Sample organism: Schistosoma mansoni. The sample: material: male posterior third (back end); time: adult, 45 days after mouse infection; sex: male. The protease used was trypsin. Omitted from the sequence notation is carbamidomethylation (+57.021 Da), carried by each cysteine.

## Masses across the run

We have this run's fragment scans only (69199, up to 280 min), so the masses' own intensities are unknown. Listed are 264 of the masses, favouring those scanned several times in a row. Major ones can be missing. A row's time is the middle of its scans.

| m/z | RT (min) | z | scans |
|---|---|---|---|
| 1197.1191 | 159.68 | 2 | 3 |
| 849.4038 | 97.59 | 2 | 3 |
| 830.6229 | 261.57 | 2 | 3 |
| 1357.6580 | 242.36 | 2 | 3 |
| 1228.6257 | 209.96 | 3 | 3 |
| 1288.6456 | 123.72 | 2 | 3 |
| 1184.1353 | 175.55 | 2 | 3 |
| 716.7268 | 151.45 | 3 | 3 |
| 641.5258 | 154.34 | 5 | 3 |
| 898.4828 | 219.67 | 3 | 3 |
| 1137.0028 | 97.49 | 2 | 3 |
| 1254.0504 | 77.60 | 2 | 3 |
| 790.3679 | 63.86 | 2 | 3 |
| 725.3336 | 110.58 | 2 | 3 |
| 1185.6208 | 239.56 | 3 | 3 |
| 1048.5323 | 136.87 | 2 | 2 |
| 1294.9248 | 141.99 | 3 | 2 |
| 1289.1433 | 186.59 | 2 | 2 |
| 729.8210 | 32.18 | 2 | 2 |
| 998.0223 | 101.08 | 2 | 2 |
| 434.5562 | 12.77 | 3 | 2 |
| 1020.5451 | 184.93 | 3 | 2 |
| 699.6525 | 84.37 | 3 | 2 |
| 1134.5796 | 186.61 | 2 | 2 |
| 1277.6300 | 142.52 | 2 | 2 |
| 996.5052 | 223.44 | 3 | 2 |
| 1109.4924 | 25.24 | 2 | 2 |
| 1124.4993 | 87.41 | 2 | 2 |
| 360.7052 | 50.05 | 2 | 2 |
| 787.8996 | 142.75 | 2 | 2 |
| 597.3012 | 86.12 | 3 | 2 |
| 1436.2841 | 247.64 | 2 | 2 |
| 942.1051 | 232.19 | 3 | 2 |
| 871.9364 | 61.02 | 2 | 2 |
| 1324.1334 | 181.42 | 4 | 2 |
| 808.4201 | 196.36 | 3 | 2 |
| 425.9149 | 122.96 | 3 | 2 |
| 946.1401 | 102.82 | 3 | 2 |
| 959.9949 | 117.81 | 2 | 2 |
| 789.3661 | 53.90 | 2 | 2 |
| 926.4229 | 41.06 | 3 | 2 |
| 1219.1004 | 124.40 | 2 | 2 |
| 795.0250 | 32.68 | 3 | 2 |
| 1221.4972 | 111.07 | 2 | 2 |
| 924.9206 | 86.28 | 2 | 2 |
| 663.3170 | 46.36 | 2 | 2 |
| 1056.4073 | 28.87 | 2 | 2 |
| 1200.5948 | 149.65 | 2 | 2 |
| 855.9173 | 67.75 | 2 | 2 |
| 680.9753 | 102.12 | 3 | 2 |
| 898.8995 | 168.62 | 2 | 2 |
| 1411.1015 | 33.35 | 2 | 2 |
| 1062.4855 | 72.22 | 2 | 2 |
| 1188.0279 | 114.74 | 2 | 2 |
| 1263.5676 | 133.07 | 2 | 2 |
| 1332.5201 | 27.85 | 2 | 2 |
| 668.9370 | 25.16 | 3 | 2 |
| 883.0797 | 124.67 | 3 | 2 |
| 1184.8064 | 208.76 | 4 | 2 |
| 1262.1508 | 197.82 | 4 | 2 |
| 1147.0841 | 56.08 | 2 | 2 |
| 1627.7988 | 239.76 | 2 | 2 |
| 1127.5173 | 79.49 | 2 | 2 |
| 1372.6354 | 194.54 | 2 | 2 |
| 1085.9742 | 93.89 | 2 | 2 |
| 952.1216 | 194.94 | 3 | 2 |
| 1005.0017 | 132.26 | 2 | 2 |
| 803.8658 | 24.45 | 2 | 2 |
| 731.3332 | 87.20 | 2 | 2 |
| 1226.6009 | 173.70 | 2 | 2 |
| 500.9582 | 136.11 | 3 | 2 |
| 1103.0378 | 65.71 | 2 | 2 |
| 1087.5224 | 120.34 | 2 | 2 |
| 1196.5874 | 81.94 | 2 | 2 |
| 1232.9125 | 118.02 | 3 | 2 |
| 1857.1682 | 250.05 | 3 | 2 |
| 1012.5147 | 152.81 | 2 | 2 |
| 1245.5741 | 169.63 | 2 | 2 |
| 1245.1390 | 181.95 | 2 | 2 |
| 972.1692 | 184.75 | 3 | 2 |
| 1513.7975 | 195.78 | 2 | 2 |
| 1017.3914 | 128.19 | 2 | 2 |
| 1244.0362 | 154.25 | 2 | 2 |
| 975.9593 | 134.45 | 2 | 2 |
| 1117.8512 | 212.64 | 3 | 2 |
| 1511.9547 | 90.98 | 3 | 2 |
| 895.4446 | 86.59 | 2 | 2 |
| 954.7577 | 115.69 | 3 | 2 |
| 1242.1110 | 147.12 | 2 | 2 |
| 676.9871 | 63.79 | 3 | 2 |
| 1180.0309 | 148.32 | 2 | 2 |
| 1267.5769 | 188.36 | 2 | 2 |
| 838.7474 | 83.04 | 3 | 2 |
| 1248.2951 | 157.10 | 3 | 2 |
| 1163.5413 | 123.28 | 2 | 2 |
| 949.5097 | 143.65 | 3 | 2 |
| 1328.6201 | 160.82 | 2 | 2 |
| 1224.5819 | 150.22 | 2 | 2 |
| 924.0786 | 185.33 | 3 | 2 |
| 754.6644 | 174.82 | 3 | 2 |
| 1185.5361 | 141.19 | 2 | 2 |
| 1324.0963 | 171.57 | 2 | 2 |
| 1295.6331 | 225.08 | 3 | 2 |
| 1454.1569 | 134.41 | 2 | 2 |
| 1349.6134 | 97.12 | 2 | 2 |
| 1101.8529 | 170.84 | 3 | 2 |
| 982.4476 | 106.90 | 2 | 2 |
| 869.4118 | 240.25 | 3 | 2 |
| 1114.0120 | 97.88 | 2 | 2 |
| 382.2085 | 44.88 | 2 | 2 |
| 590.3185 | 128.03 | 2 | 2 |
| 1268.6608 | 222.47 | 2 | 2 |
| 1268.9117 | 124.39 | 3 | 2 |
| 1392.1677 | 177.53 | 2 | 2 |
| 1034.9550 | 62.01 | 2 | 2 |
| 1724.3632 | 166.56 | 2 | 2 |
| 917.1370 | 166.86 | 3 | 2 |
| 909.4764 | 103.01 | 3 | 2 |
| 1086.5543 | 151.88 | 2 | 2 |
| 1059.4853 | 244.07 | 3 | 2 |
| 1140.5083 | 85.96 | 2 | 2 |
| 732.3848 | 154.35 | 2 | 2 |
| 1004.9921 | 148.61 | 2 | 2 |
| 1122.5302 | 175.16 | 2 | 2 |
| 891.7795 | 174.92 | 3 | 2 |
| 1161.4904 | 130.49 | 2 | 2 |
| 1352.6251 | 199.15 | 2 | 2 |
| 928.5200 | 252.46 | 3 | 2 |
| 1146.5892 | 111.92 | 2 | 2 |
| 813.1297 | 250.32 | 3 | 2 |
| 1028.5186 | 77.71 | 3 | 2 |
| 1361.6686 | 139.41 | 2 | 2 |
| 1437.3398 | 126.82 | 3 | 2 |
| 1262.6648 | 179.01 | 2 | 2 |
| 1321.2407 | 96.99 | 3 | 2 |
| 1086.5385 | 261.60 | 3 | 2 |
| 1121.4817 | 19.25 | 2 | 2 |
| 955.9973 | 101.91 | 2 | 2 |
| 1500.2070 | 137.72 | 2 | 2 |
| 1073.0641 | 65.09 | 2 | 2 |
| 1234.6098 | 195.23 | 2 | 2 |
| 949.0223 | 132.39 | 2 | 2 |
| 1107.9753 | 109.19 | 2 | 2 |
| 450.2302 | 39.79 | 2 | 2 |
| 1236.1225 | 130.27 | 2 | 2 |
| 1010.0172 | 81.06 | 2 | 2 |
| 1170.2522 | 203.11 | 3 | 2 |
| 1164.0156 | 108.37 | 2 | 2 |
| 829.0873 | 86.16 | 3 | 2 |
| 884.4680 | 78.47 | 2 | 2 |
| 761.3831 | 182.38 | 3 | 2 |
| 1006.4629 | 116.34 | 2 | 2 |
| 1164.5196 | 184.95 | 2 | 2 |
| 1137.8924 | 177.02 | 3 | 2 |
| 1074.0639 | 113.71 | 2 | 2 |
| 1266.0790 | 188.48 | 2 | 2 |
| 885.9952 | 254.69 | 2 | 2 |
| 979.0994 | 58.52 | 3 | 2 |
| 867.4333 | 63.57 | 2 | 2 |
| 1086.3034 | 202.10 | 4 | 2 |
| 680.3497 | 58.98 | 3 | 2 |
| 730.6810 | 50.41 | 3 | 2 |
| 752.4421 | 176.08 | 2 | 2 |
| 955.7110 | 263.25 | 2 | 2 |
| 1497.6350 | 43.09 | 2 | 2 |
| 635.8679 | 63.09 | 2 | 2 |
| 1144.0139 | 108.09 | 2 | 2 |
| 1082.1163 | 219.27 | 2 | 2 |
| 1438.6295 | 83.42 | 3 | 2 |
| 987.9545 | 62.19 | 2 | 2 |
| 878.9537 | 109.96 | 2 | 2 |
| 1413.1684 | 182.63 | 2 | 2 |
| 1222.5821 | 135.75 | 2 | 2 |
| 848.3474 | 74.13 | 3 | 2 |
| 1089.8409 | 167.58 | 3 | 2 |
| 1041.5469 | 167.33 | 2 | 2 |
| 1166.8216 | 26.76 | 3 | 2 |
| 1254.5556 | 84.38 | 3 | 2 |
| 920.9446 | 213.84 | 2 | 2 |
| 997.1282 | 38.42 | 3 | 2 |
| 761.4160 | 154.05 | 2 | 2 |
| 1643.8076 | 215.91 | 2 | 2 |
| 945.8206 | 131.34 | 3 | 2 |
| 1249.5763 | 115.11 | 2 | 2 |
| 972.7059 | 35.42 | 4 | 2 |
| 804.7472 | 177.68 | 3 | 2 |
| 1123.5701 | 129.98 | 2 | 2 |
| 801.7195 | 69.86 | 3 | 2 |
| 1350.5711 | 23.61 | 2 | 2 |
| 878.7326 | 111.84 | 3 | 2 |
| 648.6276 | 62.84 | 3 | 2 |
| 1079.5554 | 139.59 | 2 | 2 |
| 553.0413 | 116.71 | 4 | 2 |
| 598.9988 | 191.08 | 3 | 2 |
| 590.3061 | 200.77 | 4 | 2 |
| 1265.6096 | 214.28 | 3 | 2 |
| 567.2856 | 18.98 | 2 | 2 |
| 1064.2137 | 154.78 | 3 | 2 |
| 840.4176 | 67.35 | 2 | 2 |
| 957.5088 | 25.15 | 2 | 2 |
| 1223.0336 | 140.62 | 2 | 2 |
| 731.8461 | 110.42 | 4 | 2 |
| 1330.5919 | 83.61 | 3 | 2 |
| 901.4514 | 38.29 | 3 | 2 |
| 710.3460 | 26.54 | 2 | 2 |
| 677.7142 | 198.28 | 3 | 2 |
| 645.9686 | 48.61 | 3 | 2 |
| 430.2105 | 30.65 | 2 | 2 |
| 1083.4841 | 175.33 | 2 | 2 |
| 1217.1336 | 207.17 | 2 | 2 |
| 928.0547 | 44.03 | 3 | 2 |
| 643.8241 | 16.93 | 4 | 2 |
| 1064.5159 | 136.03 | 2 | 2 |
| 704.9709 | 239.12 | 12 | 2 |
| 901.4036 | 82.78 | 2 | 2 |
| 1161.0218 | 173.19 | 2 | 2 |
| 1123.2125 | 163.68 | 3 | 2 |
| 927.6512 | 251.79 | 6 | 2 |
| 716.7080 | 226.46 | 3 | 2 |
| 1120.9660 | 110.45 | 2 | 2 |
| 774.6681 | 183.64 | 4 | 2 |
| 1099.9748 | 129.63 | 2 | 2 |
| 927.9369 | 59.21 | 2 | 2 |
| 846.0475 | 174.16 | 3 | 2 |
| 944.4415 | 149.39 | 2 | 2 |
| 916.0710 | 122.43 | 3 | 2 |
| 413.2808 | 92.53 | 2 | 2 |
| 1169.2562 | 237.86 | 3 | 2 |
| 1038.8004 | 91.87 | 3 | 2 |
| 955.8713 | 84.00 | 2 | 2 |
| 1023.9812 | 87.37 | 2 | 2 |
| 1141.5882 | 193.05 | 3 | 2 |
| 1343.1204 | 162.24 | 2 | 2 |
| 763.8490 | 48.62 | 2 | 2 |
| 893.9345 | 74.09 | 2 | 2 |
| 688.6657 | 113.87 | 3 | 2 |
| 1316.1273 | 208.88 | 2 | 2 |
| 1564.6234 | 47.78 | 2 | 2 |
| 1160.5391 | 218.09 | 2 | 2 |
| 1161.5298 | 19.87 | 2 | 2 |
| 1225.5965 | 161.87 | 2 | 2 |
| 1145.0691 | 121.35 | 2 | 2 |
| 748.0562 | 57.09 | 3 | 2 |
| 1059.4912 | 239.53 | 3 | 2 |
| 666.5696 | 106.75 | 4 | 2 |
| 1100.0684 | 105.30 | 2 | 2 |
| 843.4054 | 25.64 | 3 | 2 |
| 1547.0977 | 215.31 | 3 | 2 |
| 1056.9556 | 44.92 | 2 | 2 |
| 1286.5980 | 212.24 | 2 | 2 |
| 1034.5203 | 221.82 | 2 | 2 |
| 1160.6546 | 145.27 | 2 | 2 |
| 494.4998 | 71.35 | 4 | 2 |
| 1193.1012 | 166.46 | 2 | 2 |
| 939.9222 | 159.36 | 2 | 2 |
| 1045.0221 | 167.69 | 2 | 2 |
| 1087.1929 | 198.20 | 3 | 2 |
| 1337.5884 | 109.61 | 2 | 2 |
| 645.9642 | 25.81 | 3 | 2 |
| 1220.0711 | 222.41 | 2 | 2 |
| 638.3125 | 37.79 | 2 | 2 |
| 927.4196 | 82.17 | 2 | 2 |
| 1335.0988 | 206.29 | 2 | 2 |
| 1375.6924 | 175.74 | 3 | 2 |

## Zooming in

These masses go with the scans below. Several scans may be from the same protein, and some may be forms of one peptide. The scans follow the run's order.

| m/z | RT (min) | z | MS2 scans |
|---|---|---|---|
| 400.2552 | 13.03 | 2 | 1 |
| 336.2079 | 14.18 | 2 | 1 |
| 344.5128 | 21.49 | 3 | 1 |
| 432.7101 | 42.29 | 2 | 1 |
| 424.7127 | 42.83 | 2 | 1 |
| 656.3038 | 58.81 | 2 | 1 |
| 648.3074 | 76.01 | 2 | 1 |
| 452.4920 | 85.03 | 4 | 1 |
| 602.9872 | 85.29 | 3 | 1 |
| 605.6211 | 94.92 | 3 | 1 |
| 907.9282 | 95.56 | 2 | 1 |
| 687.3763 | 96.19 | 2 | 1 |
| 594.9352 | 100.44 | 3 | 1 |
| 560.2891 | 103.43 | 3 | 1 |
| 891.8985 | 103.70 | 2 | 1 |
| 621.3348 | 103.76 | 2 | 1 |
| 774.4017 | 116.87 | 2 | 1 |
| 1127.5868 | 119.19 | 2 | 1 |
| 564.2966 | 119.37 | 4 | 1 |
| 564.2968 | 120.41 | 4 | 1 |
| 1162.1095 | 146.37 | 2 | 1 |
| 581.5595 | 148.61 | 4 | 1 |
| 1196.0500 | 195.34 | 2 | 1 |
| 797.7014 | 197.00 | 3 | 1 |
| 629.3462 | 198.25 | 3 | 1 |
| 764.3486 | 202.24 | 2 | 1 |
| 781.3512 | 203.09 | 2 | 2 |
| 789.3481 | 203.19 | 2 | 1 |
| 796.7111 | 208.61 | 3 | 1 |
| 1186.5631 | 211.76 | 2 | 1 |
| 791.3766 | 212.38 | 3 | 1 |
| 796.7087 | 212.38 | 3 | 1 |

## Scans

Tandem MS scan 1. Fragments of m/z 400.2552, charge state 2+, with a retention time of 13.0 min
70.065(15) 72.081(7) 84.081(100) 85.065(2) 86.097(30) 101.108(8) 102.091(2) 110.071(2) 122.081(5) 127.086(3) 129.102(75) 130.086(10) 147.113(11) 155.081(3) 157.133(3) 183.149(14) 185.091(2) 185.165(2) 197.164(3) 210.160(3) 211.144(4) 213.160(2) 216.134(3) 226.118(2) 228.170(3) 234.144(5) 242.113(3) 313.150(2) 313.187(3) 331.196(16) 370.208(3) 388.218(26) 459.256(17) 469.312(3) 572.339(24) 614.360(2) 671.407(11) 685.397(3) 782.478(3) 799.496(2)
Best match: KVLAGPSK
Confidence in the match: confident
Other possibilities: -
Source protein: Putative myosin light chain 1 (A0A3Q0KF84)
Peaks accounted for:
70.07  imm. P
72.08  imm. V
84.08  imm. K-NH3
86.10  imm. L/I
101.11  a1
127.09  internal-GP-CO
129.10  y1-H2O
130.09  y1-NH3
147.11  y1
155.08  internal-GP
185.09  internal-PS
185.17  internal-VL-CO
210.16  b2-H2O
211.14  b2-NH3
213.16  internal-VL
216.13  y2-H2O
226.12  internal-AGP
228.17  b2
234.14  y2
242.11  internal-GPS
313.15  internal-AGPS
313.19  y3-H2O
331.20  y3
370.21  y4-H2O
388.22  y4
459.26  y5
469.31  b5
572.34  y6
671.41  y7
799.50  precursor

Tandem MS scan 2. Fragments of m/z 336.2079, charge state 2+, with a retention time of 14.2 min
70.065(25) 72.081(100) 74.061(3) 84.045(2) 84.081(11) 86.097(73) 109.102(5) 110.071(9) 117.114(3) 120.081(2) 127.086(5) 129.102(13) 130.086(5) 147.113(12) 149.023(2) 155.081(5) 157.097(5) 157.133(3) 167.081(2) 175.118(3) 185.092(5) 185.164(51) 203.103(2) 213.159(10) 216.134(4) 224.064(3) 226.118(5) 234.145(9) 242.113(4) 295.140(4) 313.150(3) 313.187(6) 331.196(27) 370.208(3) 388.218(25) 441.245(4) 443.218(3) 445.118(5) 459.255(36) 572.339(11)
Against scan 1, the neutral mass is about 128.09 Da lighter. Recurring here: scan 1's y1, y2, y3, y4, y5 and y6.
Best match: VLAGPSK
Confidence in the match: confident
Other possibilities: -
Source protein: Putative myosin light chain 1 (A0A3Q0KF84)
Peaks accounted for:
70.07  imm. P
72.08  imm. V
84.08  imm. K-NH3
86.10  imm. L/I
127.09  internal-GP-CO
129.10  y1-H2O
130.09  y1-NH3
147.11  y1
155.08  internal-GP
157.10  internal-PS-CO
167.08  internal-PS-H2O
185.09  internal-PS
185.16  a2
213.16  b2
216.13  y2-H2O
226.12  internal-AGP
234.15  y2
242.11  internal-GPS
313.15  internal-AGPS
313.19  y3-H2O
331.20  y3
370.21  y4-H2O
388.22  y4
441.25  y5-H2O
459.26  y5
572.34  y6

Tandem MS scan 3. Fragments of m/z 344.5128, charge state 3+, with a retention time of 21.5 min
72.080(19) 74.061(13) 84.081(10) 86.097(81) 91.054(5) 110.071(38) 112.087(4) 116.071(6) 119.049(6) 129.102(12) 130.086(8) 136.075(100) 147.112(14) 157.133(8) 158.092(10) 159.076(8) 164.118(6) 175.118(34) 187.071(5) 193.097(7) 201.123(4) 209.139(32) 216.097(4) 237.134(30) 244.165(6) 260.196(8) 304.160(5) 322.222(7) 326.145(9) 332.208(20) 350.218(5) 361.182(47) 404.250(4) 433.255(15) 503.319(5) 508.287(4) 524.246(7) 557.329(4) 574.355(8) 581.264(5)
Best match: HVLTGYGER
Confidence in the match: confident
Other possibilities: -
Source protein: Putative myosin light chain 1 (A0A3Q0KF84)
Peaks accounted for:
72.08  imm. V
74.06  imm. T
86.10  imm. L/I
110.07  imm. H
112.09  imm. R-NH3
136.08  imm. Y
158.09  y1-NH3
159.08  internal-TG
175.12  y1
187.07  internal-GE
209.14  a2
237.13  b2
304.16  y2
322.22  a3
332.21  b3-H2O
350.22  b3
361.18  y3
433.26  b4-H2O
508.29  b5
524.25  y4
581.26  y5

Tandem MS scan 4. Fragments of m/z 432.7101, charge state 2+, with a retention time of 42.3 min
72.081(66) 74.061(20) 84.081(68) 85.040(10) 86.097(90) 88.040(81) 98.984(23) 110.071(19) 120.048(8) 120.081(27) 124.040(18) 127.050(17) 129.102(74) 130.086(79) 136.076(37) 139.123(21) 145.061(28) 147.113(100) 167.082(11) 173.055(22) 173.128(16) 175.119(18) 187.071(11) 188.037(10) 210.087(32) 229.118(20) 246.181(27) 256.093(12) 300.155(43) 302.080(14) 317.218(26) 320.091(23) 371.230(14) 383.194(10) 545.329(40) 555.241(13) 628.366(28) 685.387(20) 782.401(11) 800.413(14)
Best match: DGM(+15.99)IDAVK
Confidence in the match: confident
Other possibilities: -
Source protein: Putative myosin light chain 1 (A0A3Q0KF84)
Peaks accounted for:
72.08  imm. V
84.08  imm. K-NH3
86.10  imm. L/I
88.04  a1
129.10  y1-H2O
130.09  y1-NH3
145.06  a2
147.11  y1
173.06  b2
187.07  internal-DA
229.12  internal-ID
246.18  y2
256.09  b3-CH4SO
300.16  internal-IDA
302.08  b3-H2O
317.22  y3
320.09  b3
545.33  y5
555.24  b6-CH4SO
628.37  y6-CH4SO
685.39  y7-CH4SO

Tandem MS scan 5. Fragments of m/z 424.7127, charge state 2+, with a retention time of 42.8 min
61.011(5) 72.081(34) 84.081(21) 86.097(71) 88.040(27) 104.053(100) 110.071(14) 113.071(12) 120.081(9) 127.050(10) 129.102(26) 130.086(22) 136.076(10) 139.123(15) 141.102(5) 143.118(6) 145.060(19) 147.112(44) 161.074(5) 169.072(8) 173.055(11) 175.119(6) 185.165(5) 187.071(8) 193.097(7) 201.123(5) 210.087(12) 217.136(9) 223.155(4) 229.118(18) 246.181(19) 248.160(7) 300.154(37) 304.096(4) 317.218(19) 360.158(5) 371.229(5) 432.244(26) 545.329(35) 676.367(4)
Compared with scan 4, this peptide measures about 15.99 Da lighter. Recurring here: scan 4's b2, y1, y2, y3 and y5. Moved by the same mass: that scan's b3 to 304.10.
Best match: DGMIDAVK
Confidence in the match: confident
Other possibilities: -
Source protein: Putative myosin light chain 1 (A0A3Q0KF84)
Peaks accounted for:
72.08  imm. V
84.08  imm. K-NH3
86.10  imm. L/I
88.04  a1
104.05  imm. M
129.10  y1-H2O
130.09  y1-NH3
145.06  a2
147.11  y1
173.06  b2
187.07  internal-DA
201.12  internal-ID-CO
229.12  internal-ID
246.18  y2
300.15  internal-IDA
304.10  b3
317.22  y3
360.16  internal-MID
432.24  y4
545.33  y5
676.37  y6

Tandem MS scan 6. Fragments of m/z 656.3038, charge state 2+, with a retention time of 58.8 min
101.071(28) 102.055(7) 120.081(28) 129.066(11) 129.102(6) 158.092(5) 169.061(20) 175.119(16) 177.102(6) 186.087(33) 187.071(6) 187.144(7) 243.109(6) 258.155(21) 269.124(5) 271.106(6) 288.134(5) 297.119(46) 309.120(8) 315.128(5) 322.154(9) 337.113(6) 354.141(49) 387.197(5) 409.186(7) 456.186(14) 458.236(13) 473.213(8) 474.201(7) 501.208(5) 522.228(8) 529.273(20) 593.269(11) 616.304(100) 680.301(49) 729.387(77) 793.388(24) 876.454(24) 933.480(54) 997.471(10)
Best match: EGQGFISAAEM(+15.99)R
Confidence in the match: confident
Other possibilities: -
Source protein: Putative myosin light chain 1 (A0A3Q0KF84)
Peaks accounted for:
101.07  imm. Q
102.06  a1
120.08  imm. F
158.09  y1-NH3
169.06  b2-H2O
175.12  y1
187.07  b2
243.11  internal-GQG
258.16  y2-CH4SO
297.12  b3-H2O
315.13  b3
322.15  y2
354.14  b4-H2O
387.20  y3-CH4SO
458.24  y4-CH4SO
501.21  b5-H2O
522.23  y4
529.27  y5-CH4SO
593.27  y5
616.30  y6-CH4SO
680.30  y6
729.39  y7-CH4SO
793.39  y7
876.45  y8-CH4SO
933.48  y9-CH4SO
997.47  y9

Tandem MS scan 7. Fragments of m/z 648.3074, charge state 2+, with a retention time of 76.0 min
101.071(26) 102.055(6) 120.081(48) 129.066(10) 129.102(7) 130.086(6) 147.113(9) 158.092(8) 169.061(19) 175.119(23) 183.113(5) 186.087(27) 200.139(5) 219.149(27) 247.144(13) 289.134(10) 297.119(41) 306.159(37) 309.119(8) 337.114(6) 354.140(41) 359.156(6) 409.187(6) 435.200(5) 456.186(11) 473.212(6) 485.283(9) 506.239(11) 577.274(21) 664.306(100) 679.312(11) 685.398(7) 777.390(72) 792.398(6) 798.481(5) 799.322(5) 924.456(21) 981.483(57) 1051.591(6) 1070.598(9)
Compared with scan 6, this peptide measures about 15.99 Da lighter. The peaks in common include that scan's y1. Shifted by that mass: that scan's y2 to 306.16, y4 to 506.24, y5 to 577.27, y6 to 664.31, y7 to 777.39.
Best match: EGQGFISAAEMR
Confidence in the match: confident
Other possibilities: -
Source protein: Putative myosin light chain 1 (A0A3Q0KF84)
Peaks accounted for:
101.07  imm. Q
102.06  a1
120.08  imm. F
158.09  y1-NH3
169.06  b2-H2O
175.12  y1
186.09  internal-GQ
289.13  y2-NH3
297.12  b3-H2O
306.16  y2
354.14  b4-H2O
359.16  internal-SAAE
435.20  y3
506.24  y4
577.27  y5
664.31  y6
777.39  y7
924.46  y8
981.48  y9

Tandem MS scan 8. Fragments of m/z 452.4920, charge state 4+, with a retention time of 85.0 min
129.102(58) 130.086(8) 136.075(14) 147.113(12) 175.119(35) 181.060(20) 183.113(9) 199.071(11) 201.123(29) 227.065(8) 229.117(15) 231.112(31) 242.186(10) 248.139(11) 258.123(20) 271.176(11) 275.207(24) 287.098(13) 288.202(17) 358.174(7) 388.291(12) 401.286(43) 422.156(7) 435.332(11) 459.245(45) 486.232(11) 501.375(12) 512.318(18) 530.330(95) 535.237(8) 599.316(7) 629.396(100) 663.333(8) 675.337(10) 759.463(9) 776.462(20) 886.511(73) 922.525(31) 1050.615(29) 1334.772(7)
Best match: EDLDGNIKYEELIKK
Confidence in the match: confident
Other possibilities: -
Source protein: Putative myosin light chain 1 (A0A3Q0KF84)
Peaks accounted for:
129.10  y1-H2O
130.09  y1-NH3
136.08  imm. Y
147.11  y1
227.07  b2-H2O
275.21  y2
388.29  y3
501.38  y4
759.46  y6
922.53  y7
1050.62  y8
1334.77  y11

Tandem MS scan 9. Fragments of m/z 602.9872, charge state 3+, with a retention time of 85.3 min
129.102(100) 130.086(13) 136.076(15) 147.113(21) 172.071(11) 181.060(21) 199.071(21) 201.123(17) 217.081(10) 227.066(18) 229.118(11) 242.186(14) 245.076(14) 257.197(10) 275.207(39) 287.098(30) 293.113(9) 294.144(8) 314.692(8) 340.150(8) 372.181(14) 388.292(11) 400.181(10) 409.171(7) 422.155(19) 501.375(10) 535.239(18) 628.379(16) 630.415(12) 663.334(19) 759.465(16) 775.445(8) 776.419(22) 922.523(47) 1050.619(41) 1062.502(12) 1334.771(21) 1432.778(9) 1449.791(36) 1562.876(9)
Same neutral mass as scan 8, in a different charge state and at about the same time. The peaks in common include scan 8's y1, y2, y3, y4, y6, y7, y8 and y11.
Best match: EDLDGNIKYEELIKK
Confidence in the match: confident
Other possibilities: -
Source protein: Putative myosin light chain 1 (A0A3Q0KF84)
Peaks accounted for:
129.10  y1-H2O
130.09  y1-NH3
136.08  imm. Y
147.11  y1
172.07  internal-GN
201.12  internal-DL-CO
217.08  a2
227.07  b2-H2O
229.12  internal-DL
242.19  internal-IK
245.08  b2
257.20  y2-H2O
275.21  y2
287.10  internal-DGN
293.11  internal-YE
340.15  b3-H2O
388.29  y3
400.18  internal-LDGN
422.16  internal-YEE
501.38  y4
535.24  internal-YEEL
630.42  y5
759.47  y6
922.52  y7
1050.62  y8
1334.77  y11
1432.78  y12-NH3
1449.79  y12
1562.88  y13

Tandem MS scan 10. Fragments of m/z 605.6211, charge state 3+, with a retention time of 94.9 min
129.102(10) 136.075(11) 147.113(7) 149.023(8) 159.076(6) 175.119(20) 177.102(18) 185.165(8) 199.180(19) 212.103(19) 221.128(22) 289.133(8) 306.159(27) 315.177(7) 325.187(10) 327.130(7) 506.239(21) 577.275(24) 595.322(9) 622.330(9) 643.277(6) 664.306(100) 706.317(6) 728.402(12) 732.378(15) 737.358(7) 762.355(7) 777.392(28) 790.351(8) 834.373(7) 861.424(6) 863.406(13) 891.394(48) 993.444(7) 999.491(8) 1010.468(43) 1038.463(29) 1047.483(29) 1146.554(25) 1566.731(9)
Relative to scan 7, this peptide measures about 519.24 Da heavier. The peaks in common include scan 7's y1, y2, y4, y5, y6 and y7.
Best match: TFDREGQGFISAAEMR
Confidence in the match: confident
Other possibilities: -
Source protein: Putative myosin light chain 1 (A0A3Q0KF84)
Peaks accounted for:
159.08  internal-SA
175.12  y1
221.13  a2
289.13  y2-NH3
306.16  y2
506.24  y4
577.28  y5
664.31  y6
706.32  b6
777.39  y7
834.37  b7
863.41  a8
891.39  b8
1010.47  a9
1038.46  b9
1566.73  y14

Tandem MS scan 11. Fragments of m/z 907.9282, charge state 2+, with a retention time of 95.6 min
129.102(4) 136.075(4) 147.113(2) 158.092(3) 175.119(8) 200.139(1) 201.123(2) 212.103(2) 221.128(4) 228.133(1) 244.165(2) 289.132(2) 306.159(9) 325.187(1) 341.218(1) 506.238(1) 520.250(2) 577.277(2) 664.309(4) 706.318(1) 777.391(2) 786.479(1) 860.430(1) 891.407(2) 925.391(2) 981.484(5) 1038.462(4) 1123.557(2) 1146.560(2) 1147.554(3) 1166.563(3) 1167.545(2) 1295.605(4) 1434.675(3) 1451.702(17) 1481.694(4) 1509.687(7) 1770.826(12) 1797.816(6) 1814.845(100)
The same neutral mass as scan 10, in a different charge state. Shared peaks include scan 10's b6, b9, y1, y2, y4, y5, y6 and y7.
Best match: TFDREGQGFISAAEMR
Confidence in the match: confident
Other possibilities: -
Source protein: Putative myosin light chain 1 (A0A3Q0KF84)
Peaks accounted for:
158.09  y1-NH3
175.12  y1
221.13  a2
289.13  y2-NH3
306.16  y2
506.24  y4
520.25  b4
577.28  y5
664.31  y6
706.32  b6
777.39  y7
981.48  y9
1038.46  b9
1166.56  y11
1295.61  y12
1434.68  y13-NH3
1451.70  y13
1481.69  a14
1509.69  b14
1814.85  precursor

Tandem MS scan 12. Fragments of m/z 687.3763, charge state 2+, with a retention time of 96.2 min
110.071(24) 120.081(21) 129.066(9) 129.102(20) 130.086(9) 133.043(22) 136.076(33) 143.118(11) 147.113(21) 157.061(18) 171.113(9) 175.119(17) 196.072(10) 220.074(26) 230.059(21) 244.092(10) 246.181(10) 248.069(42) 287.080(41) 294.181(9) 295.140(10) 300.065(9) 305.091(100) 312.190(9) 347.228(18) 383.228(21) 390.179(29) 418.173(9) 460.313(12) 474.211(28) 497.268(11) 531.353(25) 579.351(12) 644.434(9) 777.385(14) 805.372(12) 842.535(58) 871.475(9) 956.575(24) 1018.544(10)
Best match: CSGINPTIALTVK
Confidence in the match: confident
Other possibilities: -
Source protein: Putative myosin light chain 1 (A0A3Q0KF84)
Peaks accounted for:
129.10  y1-H2O
130.09  y1-NH3
133.04  a1
143.12  internal-GI-CO
147.11  y1
171.11  internal-GI
220.07  a2
230.06  b2-H2O
246.18  y2
248.07  b2
287.08  b3-H2O
294.18  internal-PTI-H2O
305.09  b3
312.19  internal-PTI
347.23  y3
383.23  internal-PTIA
390.18  a4
418.17  b4
460.31  y4
531.35  y5
644.43  y6
842.54  y8
956.58  y9

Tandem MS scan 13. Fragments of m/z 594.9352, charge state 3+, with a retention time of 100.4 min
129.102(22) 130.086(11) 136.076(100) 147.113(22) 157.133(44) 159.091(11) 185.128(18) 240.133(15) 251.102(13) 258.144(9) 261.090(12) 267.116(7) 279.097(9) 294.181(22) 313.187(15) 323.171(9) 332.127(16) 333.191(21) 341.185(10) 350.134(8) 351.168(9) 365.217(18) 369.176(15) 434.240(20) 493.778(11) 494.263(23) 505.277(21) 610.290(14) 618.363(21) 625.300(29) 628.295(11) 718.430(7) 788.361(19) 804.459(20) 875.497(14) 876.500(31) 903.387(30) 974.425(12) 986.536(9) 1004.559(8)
Best match: EKETGTYADYMEAFK
Confidence in the match: confident
Other possibilities: -
Source protein: Putative myosin light chain 1 (A0A3Q0KF84)
Peaks accounted for:
129.10  y1-H2O
130.09  y1-NH3
136.08  imm. Y
147.11  y1
240.13  b2-H2O
251.10  internal-DY-CO
258.14  b2
261.09  internal-ME
279.10  internal-DY
294.18  y2
332.13  internal-MEA
350.13  internal-YAD
365.22  y3
369.18  b3-H2O
494.26  y4
625.30  y5
628.30  b6-H2O
788.36  y6
903.39  y7
974.43  y8
Probably co-isolated: ALQASVLATWK, charge 2, m/z 594.34; its peaks: b2 185.13, b3 313.19, y2 333.19, y3 434.24, y4 505.28, y5 618.36, y7 804.46, y8 875.50

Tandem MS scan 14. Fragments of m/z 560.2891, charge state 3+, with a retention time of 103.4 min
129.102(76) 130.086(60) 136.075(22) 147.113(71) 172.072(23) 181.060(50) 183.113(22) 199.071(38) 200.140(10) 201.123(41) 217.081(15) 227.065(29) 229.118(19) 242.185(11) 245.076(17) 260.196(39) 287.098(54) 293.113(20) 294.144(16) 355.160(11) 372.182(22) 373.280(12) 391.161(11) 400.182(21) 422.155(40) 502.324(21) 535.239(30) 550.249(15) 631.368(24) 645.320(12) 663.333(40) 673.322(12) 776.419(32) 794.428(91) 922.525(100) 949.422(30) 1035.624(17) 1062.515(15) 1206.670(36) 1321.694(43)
Compared with scan 8, this peptide measures about 128.09 Da lighter. Recurring here: that scan's y1. Shifted by that mass: scan 8's y3 to 260.20 (y2 here), y4 to 373.28 (y3 here), y6 to 631.37 (y5 here), y7 to 794.43 (y6 here), y8 to 922.53 (y7 here).
Best match: EDLDGNIKYEELIK
Confidence in the match: confident
Other possibilities: -
Source protein: Putative myosin light chain 1 (A0A3Q0KF84)
Peaks accounted for:
129.10  y1-H2O
130.09  y1-NH3
136.08  imm. Y
147.11  y1
172.07  internal-GN
201.12  internal-DL-CO
217.08  a2
227.07  b2-H2O
229.12  internal-DL
242.19  y2-H2O
245.08  b2
260.20  y2
287.10  internal-DGN
293.11  internal-YE
373.28  y3
400.18  internal-LDGN
422.16  internal-YEE
502.32  y4
535.24  internal-YEEL
550.25  internal-KYEE
631.37  y5
776.42  y6-H2O
794.43  y6
922.53  y7
1206.67  y10
1321.69  y11

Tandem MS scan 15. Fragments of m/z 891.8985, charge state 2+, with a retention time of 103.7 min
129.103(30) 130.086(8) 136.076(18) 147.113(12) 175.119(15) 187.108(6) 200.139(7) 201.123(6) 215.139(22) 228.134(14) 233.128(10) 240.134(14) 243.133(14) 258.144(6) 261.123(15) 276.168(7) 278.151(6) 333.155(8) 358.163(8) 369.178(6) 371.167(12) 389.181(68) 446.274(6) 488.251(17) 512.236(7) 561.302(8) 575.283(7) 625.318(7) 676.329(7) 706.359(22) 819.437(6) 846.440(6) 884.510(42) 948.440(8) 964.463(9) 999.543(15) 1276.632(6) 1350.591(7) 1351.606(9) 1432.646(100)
Best match: EKETGTYADYMEAFK
Confidence in the match: possible
Other possibilities: -
Source protein: Putative myosin light chain 1 (A0A3Q0KF84), if the peptide is right
Peaks accounted for:
129.10  y1-H2O
130.09  y1-NH3
136.08  imm. Y
147.11  y1
240.13  b2-H2O
258.14  b2
369.18  b3-H2O

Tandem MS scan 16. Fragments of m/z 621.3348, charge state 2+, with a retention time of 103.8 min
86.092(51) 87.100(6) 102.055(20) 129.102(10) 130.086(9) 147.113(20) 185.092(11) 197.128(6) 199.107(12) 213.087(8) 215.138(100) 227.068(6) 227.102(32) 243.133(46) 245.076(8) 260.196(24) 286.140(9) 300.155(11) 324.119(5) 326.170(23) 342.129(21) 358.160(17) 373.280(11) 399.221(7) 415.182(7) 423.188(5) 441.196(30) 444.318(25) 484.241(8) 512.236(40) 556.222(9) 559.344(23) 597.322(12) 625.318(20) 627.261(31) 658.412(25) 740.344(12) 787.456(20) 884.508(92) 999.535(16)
Best match: LEDPEVDAILK
Confidence in the match: confident
Other possibilities: -
Source protein: Putative myosin light chain 1 (A0A3Q0KF84)
Peaks accounted for:
102.06  imm. E
129.10  y1-H2O
130.09  y1-NH3
147.11  y1
185.09  internal-DP-CO
199.11  internal-PE-CO
213.09  internal-DP
215.14  a2
227.07  internal-ED-H2O
227.10  internal-PE
243.13  b2
245.08  internal-ED
260.20  y2
286.14  internal-VDA
300.16  internal-DAI
324.12  internal-EDP-H2O
326.17  internal-PEV
342.13  internal-EDP
358.16  b3
373.28  y3
399.22  internal-VDAI
415.18  internal-EVDA
441.20  internal-DPEV
444.32  y4
512.24  internal-PEVDA
559.34  y5
625.32  internal-PEVDAI
658.41  y6
787.46  y7
884.51  y8
999.54  y9

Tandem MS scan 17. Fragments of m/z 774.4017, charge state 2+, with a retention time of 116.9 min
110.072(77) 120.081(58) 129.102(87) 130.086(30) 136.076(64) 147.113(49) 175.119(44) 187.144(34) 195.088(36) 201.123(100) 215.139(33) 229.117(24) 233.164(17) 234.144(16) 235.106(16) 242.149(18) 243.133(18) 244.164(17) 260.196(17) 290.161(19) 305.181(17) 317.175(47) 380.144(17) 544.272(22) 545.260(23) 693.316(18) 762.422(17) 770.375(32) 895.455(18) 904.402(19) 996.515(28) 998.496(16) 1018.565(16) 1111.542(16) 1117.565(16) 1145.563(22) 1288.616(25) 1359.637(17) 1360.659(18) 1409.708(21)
Best match: FIDLREDLDGNIK
Confidence in the match: likely
Other possibilities: -
Source protein: Putative myosin light chain 1 (A0A3Q0KF84), if the peptide is right
Peaks accounted for:
120.08  imm. F
129.10  y1-H2O
130.09  y1-NH3
147.11  y1
233.16  a2
260.20  y2
1117.57  b9
1288.62  b11

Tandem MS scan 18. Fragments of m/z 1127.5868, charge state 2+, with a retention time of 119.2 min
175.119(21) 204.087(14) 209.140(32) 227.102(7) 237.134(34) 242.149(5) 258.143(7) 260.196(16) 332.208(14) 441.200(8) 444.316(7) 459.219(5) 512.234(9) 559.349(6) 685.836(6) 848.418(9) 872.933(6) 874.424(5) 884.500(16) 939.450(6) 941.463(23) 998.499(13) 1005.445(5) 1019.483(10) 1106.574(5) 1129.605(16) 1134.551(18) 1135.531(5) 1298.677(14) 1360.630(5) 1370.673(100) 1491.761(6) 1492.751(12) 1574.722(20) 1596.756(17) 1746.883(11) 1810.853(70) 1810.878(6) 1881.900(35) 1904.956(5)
Compared with scan 16, the neutral mass is about 1012.50 Da heavier. The peaks in common include scan 16's y2, y4, y5 and y8. Moved by the same mass: scan 16's b3 to 1370.67 (b12 here).
Best match: HVLTGYGERLEDPEVDAILK
Confidence in the match: probable
Other possibilities: -
Source protein: Putative myosin light chain 1 (A0A3Q0KF84)
Peaks accounted for:
209.14  a2
227.10  internal-PE
237.13  b2
260.20  y2
332.21  b3-H2O
441.20  internal-DPEV
444.32  y4
512.23  internal-PEVDA
559.35  y5
685.84  b12 2+
848.42  b15 2+
884.50  y8
1370.67  b12
1596.76  b14
1746.88  y15
1810.85  b16
1881.90  b17
1904.96  y17

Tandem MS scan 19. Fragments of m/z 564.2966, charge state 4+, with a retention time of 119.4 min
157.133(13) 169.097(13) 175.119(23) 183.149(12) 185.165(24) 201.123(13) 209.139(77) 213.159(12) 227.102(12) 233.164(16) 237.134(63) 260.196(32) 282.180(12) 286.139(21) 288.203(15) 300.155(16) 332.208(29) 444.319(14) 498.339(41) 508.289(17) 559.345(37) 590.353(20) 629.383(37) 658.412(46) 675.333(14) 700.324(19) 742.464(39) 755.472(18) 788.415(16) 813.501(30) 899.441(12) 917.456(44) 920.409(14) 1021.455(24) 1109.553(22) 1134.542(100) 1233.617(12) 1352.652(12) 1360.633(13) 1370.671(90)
The same neutral mass as scan 18, at another charge and at about the same time. Recurring here: scan 18's b2, b12, y2, y4 and y5.
Best match: HVLTGYGERLEDPEVDAILK
Confidence in the match: probable
Other possibilities: -
Source protein: Putative myosin light chain 1 (A0A3Q0KF84)
Peaks accounted for:
185.17  internal-VL-CO
209.14  a2
213.16  internal-VL
227.10  internal-PE
237.13  b2
260.20  y2
286.14  internal-VDA
300.16  internal-DAI
332.21  b3-H2O
444.32  y4
508.29  b5
559.35  y5
658.41  y6
1352.65  b12-H2O
1370.67  b12

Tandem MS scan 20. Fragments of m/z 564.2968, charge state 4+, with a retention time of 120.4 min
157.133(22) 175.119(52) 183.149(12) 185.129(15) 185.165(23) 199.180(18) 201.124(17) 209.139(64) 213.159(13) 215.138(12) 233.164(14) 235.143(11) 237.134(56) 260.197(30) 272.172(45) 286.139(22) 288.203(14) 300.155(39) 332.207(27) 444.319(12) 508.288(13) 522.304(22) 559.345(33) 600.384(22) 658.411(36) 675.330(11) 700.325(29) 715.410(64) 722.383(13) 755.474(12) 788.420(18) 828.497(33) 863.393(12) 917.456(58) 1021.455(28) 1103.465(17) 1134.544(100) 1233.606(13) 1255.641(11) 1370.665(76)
Same precursor as scan 19. The peaks in common include scan 19's b2, b5, b12, y2, y4, y5 and y6.
Best match: HVLTGYGERLEDPEVDAILK
Confidence in the match: probable
Other possibilities: -
Source protein: Putative myosin light chain 1 (A0A3Q0KF84)
Peaks accounted for:
209.14  a2
237.13  b2
260.20  y2
286.14  internal-VDA
300.16  internal-DAI
332.21  b3-H2O
444.32  y4
508.29  b5
559.35  y5
658.41  y6
1255.64  b11
1370.67  b12

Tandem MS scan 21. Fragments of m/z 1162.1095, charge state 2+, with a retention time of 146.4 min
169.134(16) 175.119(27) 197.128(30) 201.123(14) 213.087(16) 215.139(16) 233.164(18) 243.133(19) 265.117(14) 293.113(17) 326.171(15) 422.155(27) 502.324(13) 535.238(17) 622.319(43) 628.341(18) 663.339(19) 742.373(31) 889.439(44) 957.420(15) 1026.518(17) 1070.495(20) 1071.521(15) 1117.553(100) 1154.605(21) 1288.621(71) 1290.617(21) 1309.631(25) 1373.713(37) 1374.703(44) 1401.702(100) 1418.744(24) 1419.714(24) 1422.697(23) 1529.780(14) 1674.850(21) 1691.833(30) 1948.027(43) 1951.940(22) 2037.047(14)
Best match: FIDLREDLDGNIKYEELIK
Confidence in the match: probable
Other possibilities: -
Source protein: Putative myosin light chain 1 (A0A3Q0KF84)
Peaks accounted for:
233.16  a2
422.16  internal-YEE
502.32  y4
535.24  internal-YEEL
628.34  b5-NH3
889.44  b7
1117.55  b9
1288.62  b11
1373.71  a12
1401.70  b12
1529.78  b13
1674.85  b14-H2O
1948.03  y16

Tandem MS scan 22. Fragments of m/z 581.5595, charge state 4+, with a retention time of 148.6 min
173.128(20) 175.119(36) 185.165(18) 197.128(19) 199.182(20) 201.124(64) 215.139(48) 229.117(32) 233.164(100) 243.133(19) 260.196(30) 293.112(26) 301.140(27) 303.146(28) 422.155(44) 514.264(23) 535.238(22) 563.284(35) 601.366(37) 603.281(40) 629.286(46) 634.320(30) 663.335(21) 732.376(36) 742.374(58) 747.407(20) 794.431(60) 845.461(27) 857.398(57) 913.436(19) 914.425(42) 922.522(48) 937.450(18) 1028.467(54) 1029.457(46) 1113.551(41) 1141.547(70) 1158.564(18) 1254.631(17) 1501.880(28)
Against scan 14, the neutral mass is about 644.36 Da heavier. The peaks in common include that scan's y2, y6 and y7.
Best match: FIDLREDLDGNIKYEELIK
Confidence in the match: possible
Other possibilities: -
Source protein: Putative myosin light chain 1 (A0A3Q0KF84), if the peptide is right
Peaks accounted for:
233.16  a2
260.20  y2
794.43  y6
922.52  y7

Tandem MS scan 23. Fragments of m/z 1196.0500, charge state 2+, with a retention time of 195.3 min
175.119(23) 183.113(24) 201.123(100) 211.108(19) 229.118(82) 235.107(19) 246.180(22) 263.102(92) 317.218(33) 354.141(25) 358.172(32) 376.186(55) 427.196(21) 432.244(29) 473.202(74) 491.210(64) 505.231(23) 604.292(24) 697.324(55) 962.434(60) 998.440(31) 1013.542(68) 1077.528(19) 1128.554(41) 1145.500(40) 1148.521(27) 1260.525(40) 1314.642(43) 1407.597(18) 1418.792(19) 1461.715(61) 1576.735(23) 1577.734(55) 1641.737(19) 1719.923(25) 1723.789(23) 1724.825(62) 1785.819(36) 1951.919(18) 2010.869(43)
Against scan 5, this peptide measures about 1542.67 Da heavier. Shared peaks include that scan's y2, y3 and y4.
Best match: EVFDLFDFWDGRDGM(+15.99)IDAVK
Confidence in the match: probable
Other possibilities: -
Source protein: Putative myosin light chain 1 (A0A3Q0KF84)
Peaks accounted for:
201.12  a2
211.11  b2-H2O
229.12  b2
246.18  y2
317.22  y3
358.17  b3-H2O
376.19  b3
432.24  y4
473.20  b4-H2O
491.21  b4
604.29  b5
1077.53  y10
1128.55  y11-CH4SO
1314.64  y12-CH4SO
1461.72  y13-CH4SO
1576.74  y14-CH4SO
1723.79  y15-CH4SO
1951.92  y17-CH4SO
2010.87  b17-CH4SO

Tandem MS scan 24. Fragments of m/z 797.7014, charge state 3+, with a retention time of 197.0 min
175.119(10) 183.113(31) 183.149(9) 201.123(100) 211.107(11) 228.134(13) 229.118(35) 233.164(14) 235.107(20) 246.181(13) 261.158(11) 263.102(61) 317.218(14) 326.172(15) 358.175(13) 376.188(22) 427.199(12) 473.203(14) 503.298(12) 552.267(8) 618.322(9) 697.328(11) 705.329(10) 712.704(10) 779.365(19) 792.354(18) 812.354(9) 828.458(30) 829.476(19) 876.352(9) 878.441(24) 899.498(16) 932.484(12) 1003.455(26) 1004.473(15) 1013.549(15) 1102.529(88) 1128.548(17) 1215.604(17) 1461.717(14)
Same neutral mass as scan 23, in a different charge state, but 2 min later. The peaks in common include that scan's b2, b3, y2 and y3.
Best match: EVFDLFDFWDGRDGM(+15.99)IDAVK
Confidence in the match: possible
Other possibilities: -
Source protein: Putative myosin light chain 1 (A0A3Q0KF84), if the peptide is right
Peaks accounted for:
201.12  a2
211.11  b2-H2O
229.12  b2
246.18  y2
317.22  y3
358.18  b3-H2O
376.19  b3
473.20  b4-H2O
812.35  y14-NH3 2+
1461.72  y13-CH4SO

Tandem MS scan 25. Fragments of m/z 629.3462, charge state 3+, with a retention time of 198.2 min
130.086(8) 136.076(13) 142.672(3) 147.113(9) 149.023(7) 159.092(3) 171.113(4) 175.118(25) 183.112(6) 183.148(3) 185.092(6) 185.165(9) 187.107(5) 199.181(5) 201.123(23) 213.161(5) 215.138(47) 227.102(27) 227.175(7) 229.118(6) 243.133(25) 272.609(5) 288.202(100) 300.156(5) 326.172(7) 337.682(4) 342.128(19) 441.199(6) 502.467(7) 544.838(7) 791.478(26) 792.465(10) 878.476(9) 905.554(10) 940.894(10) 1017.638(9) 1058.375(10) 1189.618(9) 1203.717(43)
Against scan 16, the neutral mass is about 644.36 Da heavier. Recurring here: that scan's b2. Shifted by that mass: scan 16's y1 to 791.48 (y6 here), y3 to 1017.64 (y8 here), y5 to 1203.72 (y10 here).
Best match: LEDPEVDAILKFIDLR
Confidence in the match: probable
Other possibilities: -
Source protein: Putative myosin light chain 1 (A0A3Q0KF84)
Peaks accounted for:
175.12  y1
199.18  internal-IL-CO
201.12  internal-EV-CO
215.14  a2
227.10  internal-PE
227.18  internal-IL
229.12  internal-EV
243.13  b2
288.20  y2
300.16  internal-DAI
326.17  internal-PEV
342.13  internal-EDP
441.20  internal-DPEV
544.84  y9 2+
791.48  y6
878.48  y15-NH3 2+
1017.64  y8
1203.72  y10

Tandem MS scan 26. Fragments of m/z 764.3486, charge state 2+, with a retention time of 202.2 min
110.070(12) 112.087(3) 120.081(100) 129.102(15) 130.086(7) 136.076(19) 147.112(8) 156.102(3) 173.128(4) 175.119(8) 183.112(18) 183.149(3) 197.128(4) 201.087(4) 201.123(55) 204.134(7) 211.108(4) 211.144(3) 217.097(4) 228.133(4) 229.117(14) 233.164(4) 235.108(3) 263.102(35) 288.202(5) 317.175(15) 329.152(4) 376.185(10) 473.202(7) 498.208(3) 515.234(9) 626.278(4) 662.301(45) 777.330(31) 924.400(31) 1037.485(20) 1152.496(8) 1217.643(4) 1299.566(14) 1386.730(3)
Best match: EVFDLFDFWD(-18.01)GR
Confidence in the match: probable
Other possibilities: -
Source protein: Putative myosin light chain 1 (A0A3Q0KF84)
Peaks accounted for:
112.09  imm. R-NH3
120.08  imm. F
175.12  y1
201.12  a2
211.11  b2-H2O
229.12  b2
235.11  internal-FD-CO
263.10  internal-FD
329.15  y3
376.19  b3
473.20  b4-H2O
498.21  y4-NH3
515.23  y4
662.30  y5
777.33  y6
924.40  y7
1037.49  y8
1152.50  y9
1299.57  y10

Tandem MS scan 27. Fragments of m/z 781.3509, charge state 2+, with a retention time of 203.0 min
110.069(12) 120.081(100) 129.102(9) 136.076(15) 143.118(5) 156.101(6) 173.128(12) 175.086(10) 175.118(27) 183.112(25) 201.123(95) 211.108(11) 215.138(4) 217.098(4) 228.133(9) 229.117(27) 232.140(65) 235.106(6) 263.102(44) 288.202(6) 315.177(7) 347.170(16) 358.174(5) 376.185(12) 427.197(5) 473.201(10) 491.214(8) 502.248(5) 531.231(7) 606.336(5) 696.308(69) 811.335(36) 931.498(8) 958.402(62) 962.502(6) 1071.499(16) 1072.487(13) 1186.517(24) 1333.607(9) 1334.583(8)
Against scan 23, the neutral mass is about 829.40 Da lighter. Shared peaks include scan 23's b2, b3 and b4.
Best match: EVFDLFDFW(+15.99)DGR
Confidence in the match: likely
Other possibilities: -
Source protein: Putative myosin light chain 1 (A0A3Q0KF84), if the peptide is right
Peaks accounted for:
120.08  imm. F
175.12  y1
201.12  a2
211.11  b2-H2O
229.12  b2
232.14  y2
235.11  internal-FD-CO
263.10  internal-FD
347.17  y3
358.17  b3-H2O
376.19  b3
473.20  b4-H2O
491.21  b4
531.23  y4-H2O
696.31  y5
811.34  y6
958.40  y7
1071.50  y8
1186.52  y9

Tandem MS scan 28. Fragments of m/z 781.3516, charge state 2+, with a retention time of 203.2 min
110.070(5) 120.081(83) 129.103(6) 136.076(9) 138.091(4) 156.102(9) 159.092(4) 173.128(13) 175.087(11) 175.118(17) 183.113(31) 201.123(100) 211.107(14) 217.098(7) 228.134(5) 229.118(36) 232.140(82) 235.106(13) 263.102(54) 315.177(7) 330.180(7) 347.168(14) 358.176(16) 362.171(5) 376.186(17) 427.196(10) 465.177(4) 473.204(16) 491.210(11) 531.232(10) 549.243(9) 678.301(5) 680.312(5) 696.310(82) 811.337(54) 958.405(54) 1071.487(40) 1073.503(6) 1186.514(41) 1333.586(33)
Against scan 23, this peptide measures about 829.40 Da lighter. The peaks in common include that scan's b2, b3 and b4.
Best match: EVFDLFDFW(+15.99)DGR
Confidence in the match: probable
Other possibilities: -
Source protein: Putative myosin light chain 1 (A0A3Q0KF84)
Peaks accounted for:
120.08  imm. F
159.09  imm. W
175.12  y1
201.12  a2
211.11  b2-H2O
229.12  b2
232.14  y2
235.11  internal-FD-CO
263.10  internal-FD
347.17  y3
358.18  b3-H2O
362.17  internal-VFD
376.19  b3
465.18  internal-DFW(+15.99)
473.20  b4-H2O
491.21  b4
531.23  y4-H2O
549.24  y4
678.30  y5-H2O
696.31  y5
811.34  y6
958.41  y7
1071.49  y8
1186.51  y9
1333.59  y10

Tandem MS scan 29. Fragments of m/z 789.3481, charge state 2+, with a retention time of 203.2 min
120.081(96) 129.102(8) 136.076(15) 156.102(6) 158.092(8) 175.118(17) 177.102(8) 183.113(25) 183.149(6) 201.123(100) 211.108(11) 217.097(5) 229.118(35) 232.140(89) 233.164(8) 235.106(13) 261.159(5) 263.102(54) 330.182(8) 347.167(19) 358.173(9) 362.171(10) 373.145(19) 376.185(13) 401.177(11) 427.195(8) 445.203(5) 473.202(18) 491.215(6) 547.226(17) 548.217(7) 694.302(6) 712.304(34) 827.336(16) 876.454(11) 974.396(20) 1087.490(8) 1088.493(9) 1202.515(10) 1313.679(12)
Relative to scan 28, the neutral mass is about 15.99 Da heavier. Recurring here: that scan's b2, b3, b4, y1, y2 and y3. Shifted by that mass: that scan's y5 to 712.30, y6 to 827.34, y7 to 974.40, y8 to 1087.49, y9 to 1202.52.
Best match: EVFDLFDFW(+31.99)DGR
Confidence in the match: probable
Other possibilities: -
Source protein: Putative myosin light chain 1 (A0A3Q0KF84)
Peaks accounted for:
120.08  imm. F
158.09  y1-NH3
175.12  y1
201.12  a2
211.11  b2-H2O
229.12  b2
232.14  y2
233.16  internal-LF-CO
235.11  internal-FD-CO
261.16  internal-LF
263.10  internal-FD
347.17  y3
358.17  b3-H2O
362.17  internal-VFD
376.19  b3
473.20  b4-H2O
491.22  b4
547.23  y4-H2O
548.22  y4-NH3
694.30  y5-H2O
712.30  y5
827.34  y6
974.40  y7
1087.49  y8
1088.49  y8 isotope
1202.52  y9

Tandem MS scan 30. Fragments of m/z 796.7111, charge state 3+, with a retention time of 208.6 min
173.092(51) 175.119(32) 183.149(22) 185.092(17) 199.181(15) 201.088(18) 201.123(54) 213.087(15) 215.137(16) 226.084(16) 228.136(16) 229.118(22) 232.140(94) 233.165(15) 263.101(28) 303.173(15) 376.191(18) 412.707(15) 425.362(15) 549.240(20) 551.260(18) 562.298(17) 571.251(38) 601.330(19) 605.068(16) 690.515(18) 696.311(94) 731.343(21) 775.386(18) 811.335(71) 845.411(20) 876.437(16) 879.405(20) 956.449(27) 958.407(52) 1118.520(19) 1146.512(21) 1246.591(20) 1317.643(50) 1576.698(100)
Against scan 28, the neutral mass is about 826.42 Da heavier. Recurring here: scan 28's y1, y2, y4, y5, y6 and y7. Moved by the same mass: scan 28's b4 to 1317.64 (b11 here).
Best match: AEIEDIREVFDLFDFW(+15.99)DGR
Confidence in the match: likely
Other possibilities: -
Source protein: Putative myosin light chain 1 (A0A3Q0KF84), if the peptide is right
Peaks accounted for:
173.09  a2
175.12  y1
201.09  b2
201.12  internal-DI-CO
229.12  internal-DI
232.14  y2
263.10  internal-FD
549.24  y4
696.31  y5
811.34  y6
956.45  b8
958.41  y7
1317.64  b11

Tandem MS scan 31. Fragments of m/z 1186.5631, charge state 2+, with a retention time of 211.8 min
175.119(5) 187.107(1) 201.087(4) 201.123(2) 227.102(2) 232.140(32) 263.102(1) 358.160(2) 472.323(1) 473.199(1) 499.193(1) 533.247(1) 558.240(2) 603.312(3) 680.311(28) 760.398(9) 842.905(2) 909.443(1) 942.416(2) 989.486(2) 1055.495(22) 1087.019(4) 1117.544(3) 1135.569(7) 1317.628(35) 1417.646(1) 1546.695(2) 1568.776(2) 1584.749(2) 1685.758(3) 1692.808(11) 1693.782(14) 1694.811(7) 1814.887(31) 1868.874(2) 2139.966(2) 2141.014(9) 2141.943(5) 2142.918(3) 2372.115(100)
Best match: AEIEDIREVFDLFDFWDGR
Confidence in the match: probable
Other possibilities: -
Source protein: Putative myosin light chain 1 (A0A3Q0KF84)
Peaks accounted for:
175.12  y1
201.09  b2
232.14  y2
263.10  internal-FD
358.16  internal-IED
533.25  y4
558.24  b5
680.31  y5
942.42  y7
1055.50  y8
1317.63  b11
1692.81  b14
1814.89  y14
2372.12  precursor

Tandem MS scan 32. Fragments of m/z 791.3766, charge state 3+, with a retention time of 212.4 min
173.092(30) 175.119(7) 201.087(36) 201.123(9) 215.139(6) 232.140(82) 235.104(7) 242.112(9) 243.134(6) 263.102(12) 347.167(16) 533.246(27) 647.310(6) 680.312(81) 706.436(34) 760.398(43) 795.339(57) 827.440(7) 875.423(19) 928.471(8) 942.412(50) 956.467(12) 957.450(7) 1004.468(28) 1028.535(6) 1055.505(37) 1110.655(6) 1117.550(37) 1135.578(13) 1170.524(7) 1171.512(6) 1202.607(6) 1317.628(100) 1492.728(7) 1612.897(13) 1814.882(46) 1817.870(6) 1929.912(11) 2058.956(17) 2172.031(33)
The same neutral mass as scan 31, at another charge. The peaks in common include scan 31's b2, b11, y1, y2, y4, y5, y7 and y14.
Best match: AEIEDIREVFDLFDFWDGR
Confidence in the match: confident
Other possibilities: -
Source protein: Putative myosin light chain 1 (A0A3Q0KF84)
Peaks accounted for:
173.09  a2
175.12  y1
201.09  b2
215.14  internal-EI-CO
232.14  y2
243.13  internal-EI
263.10  internal-FD
347.17  y3
533.25  y4
680.31  y5
795.34  y6
928.47  a8
942.41  y7
956.47  b8
1004.47  b16-H2O 2+
1170.52  y9
1202.61  b10
1317.63  b11
1814.88  y14
1929.91  y15
2058.96  y16
2172.03  y17

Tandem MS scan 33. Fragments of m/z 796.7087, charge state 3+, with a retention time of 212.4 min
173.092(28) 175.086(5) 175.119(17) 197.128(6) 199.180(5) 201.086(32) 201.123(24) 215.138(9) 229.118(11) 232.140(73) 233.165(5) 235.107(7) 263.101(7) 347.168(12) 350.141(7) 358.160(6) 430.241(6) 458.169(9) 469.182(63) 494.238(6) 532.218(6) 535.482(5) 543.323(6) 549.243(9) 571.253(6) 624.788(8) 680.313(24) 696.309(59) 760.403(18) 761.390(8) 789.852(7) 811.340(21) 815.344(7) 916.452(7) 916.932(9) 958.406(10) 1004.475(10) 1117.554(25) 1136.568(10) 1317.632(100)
Compared with scan 31, the neutral mass is about 15.99 Da heavier. The peaks in common include scan 31's b2, b11, y1 and y2. Shifted by that mass: that scan's y4 to 549.24, y5 to 696.31, y7 to 958.41.
Best match: AEIEDIREVFDLFDFW(+15.99)DGR
Confidence in the match: probable
Other possibilities: -
Source protein: Putative myosin light chain 1 (A0A3Q0KF84)
Peaks accounted for:
173.09  a2
175.12  y1
201.09  b2
201.12  internal-DI-CO
229.12  internal-DI
232.14  y2
235.11  internal-FD-CO
263.10  internal-FD
347.17  y3
358.16  internal-IED
532.22  y4-NH3
549.24  y4
696.31  y5
811.34  y6
958.41  y7
1317.63  b11

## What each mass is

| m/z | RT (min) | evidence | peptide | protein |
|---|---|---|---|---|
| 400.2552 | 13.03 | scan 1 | KVLAGPSK | Putative myosin light chain 1 (A0A3Q0KF84) |
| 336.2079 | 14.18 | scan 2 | VLAGPSK | Putative myosin light chain 1 (A0A3Q0KF84) |
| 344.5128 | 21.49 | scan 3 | HVLTGYGER | Putative myosin light chain 1 (A0A3Q0KF84) |
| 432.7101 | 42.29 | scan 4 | DGM(+15.99)IDAVK | Putative myosin light chain 1 (A0A3Q0KF84) |
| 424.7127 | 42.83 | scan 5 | DGMIDAVK | Putative myosin light chain 1 (A0A3Q0KF84) |
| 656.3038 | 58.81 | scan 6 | EGQGFISAAEM(+15.99)R | Putative myosin light chain 1 (A0A3Q0KF84) |
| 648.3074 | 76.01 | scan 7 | EGQGFISAAEMR | Putative myosin light chain 1 (A0A3Q0KF84) |
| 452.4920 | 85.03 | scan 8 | EDLDGNIKYEELIKK | Putative myosin light chain 1 (A0A3Q0KF84) |
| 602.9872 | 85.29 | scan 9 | EDLDGNIKYEELIKK | Putative myosin light chain 1 (A0A3Q0KF84) |
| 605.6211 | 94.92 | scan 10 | TFDREGQGFISAAEMR | Putative myosin light chain 1 (A0A3Q0KF84) |
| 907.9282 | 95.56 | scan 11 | TFDREGQGFISAAEMR | Putative myosin light chain 1 (A0A3Q0KF84) |
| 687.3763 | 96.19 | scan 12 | CSGINPTIALTVK | Putative myosin light chain 1 (A0A3Q0KF84) |
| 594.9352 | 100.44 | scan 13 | EKETGTYADYMEAFK | Putative myosin light chain 1 (A0A3Q0KF84) |
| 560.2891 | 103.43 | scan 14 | EDLDGNIKYEELIK | Putative myosin light chain 1 (A0A3Q0KF84) |
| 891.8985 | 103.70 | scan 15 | EKETGTYADYMEAFK (uncertain) | Putative myosin light chain 1 (A0A3Q0KF84), if the peptide is right |
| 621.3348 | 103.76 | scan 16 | LEDPEVDAILK | Putative myosin light chain 1 (A0A3Q0KF84) |
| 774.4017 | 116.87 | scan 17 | FIDLREDLDGNIK (uncertain) | Putative myosin light chain 1 (A0A3Q0KF84), if the peptide is right |
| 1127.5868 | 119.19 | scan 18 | HVLTGYGERLEDPEVDAILK | Putative myosin light chain 1 (A0A3Q0KF84) |
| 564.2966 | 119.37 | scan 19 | HVLTGYGERLEDPEVDAILK | Putative myosin light chain 1 (A0A3Q0KF84) |
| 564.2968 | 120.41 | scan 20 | HVLTGYGERLEDPEVDAILK | Putative myosin light chain 1 (A0A3Q0KF84) |
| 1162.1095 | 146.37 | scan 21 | FIDLREDLDGNIKYEELIK | Putative myosin light chain 1 (A0A3Q0KF84) |
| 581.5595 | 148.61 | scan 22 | FIDLREDLDGNIKYEELIK (uncertain) | Putative myosin light chain 1 (A0A3Q0KF84), if the peptide is right |
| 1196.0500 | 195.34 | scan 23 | EVFDLFDFWDGRDGM(+15.99)IDAVK | Putative myosin light chain 1 (A0A3Q0KF84) |
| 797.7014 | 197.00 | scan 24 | EVFDLFDFWDGRDGM(+15.99)IDAVK (uncertain) | Putative myosin light chain 1 (A0A3Q0KF84), if the peptide is right |
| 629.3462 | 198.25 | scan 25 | LEDPEVDAILKFIDLR | Putative myosin light chain 1 (A0A3Q0KF84) |
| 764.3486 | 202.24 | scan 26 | EVFDLFDFWD(-18.01)GR | Putative myosin light chain 1 (A0A3Q0KF84) |
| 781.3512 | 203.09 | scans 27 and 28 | EVFDLFDFW(+15.99)DGR | Putative myosin light chain 1 (A0A3Q0KF84) |
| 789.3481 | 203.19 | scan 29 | EVFDLFDFW(+31.99)DGR | Putative myosin light chain 1 (A0A3Q0KF84) |
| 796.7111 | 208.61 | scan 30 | AEIEDIREVFDLFDFW(+15.99)DGR (uncertain) | Putative myosin light chain 1 (A0A3Q0KF84), if the peptide is right |
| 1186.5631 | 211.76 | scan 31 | AEIEDIREVFDLFDFWDGR | Putative myosin light chain 1 (A0A3Q0KF84) |
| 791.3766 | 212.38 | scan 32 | AEIEDIREVFDLFDFWDGR | Putative myosin light chain 1 (A0A3Q0KF84) |
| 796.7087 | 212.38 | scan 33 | AEIEDIREVFDLFDFW(+15.99)DGR | Putative myosin light chain 1 (A0A3Q0KF84) |

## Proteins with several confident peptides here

- Scans 1, 2, 3, 4, 5, 6, 7, 8, 9, 10, 11, 12, 13, 14, 16, 18, 19, 20, 21, 23, 25, 26, 28, 29, 31, 32 and 33: 17 peptides of Putative myosin light chain 1 (A0A3Q0KF84). These scans cover residues 7-33, 40-52 and 79-156 of its 156 residues. Scans 15, 17, 22, 24, 27 and 30 may belong here too.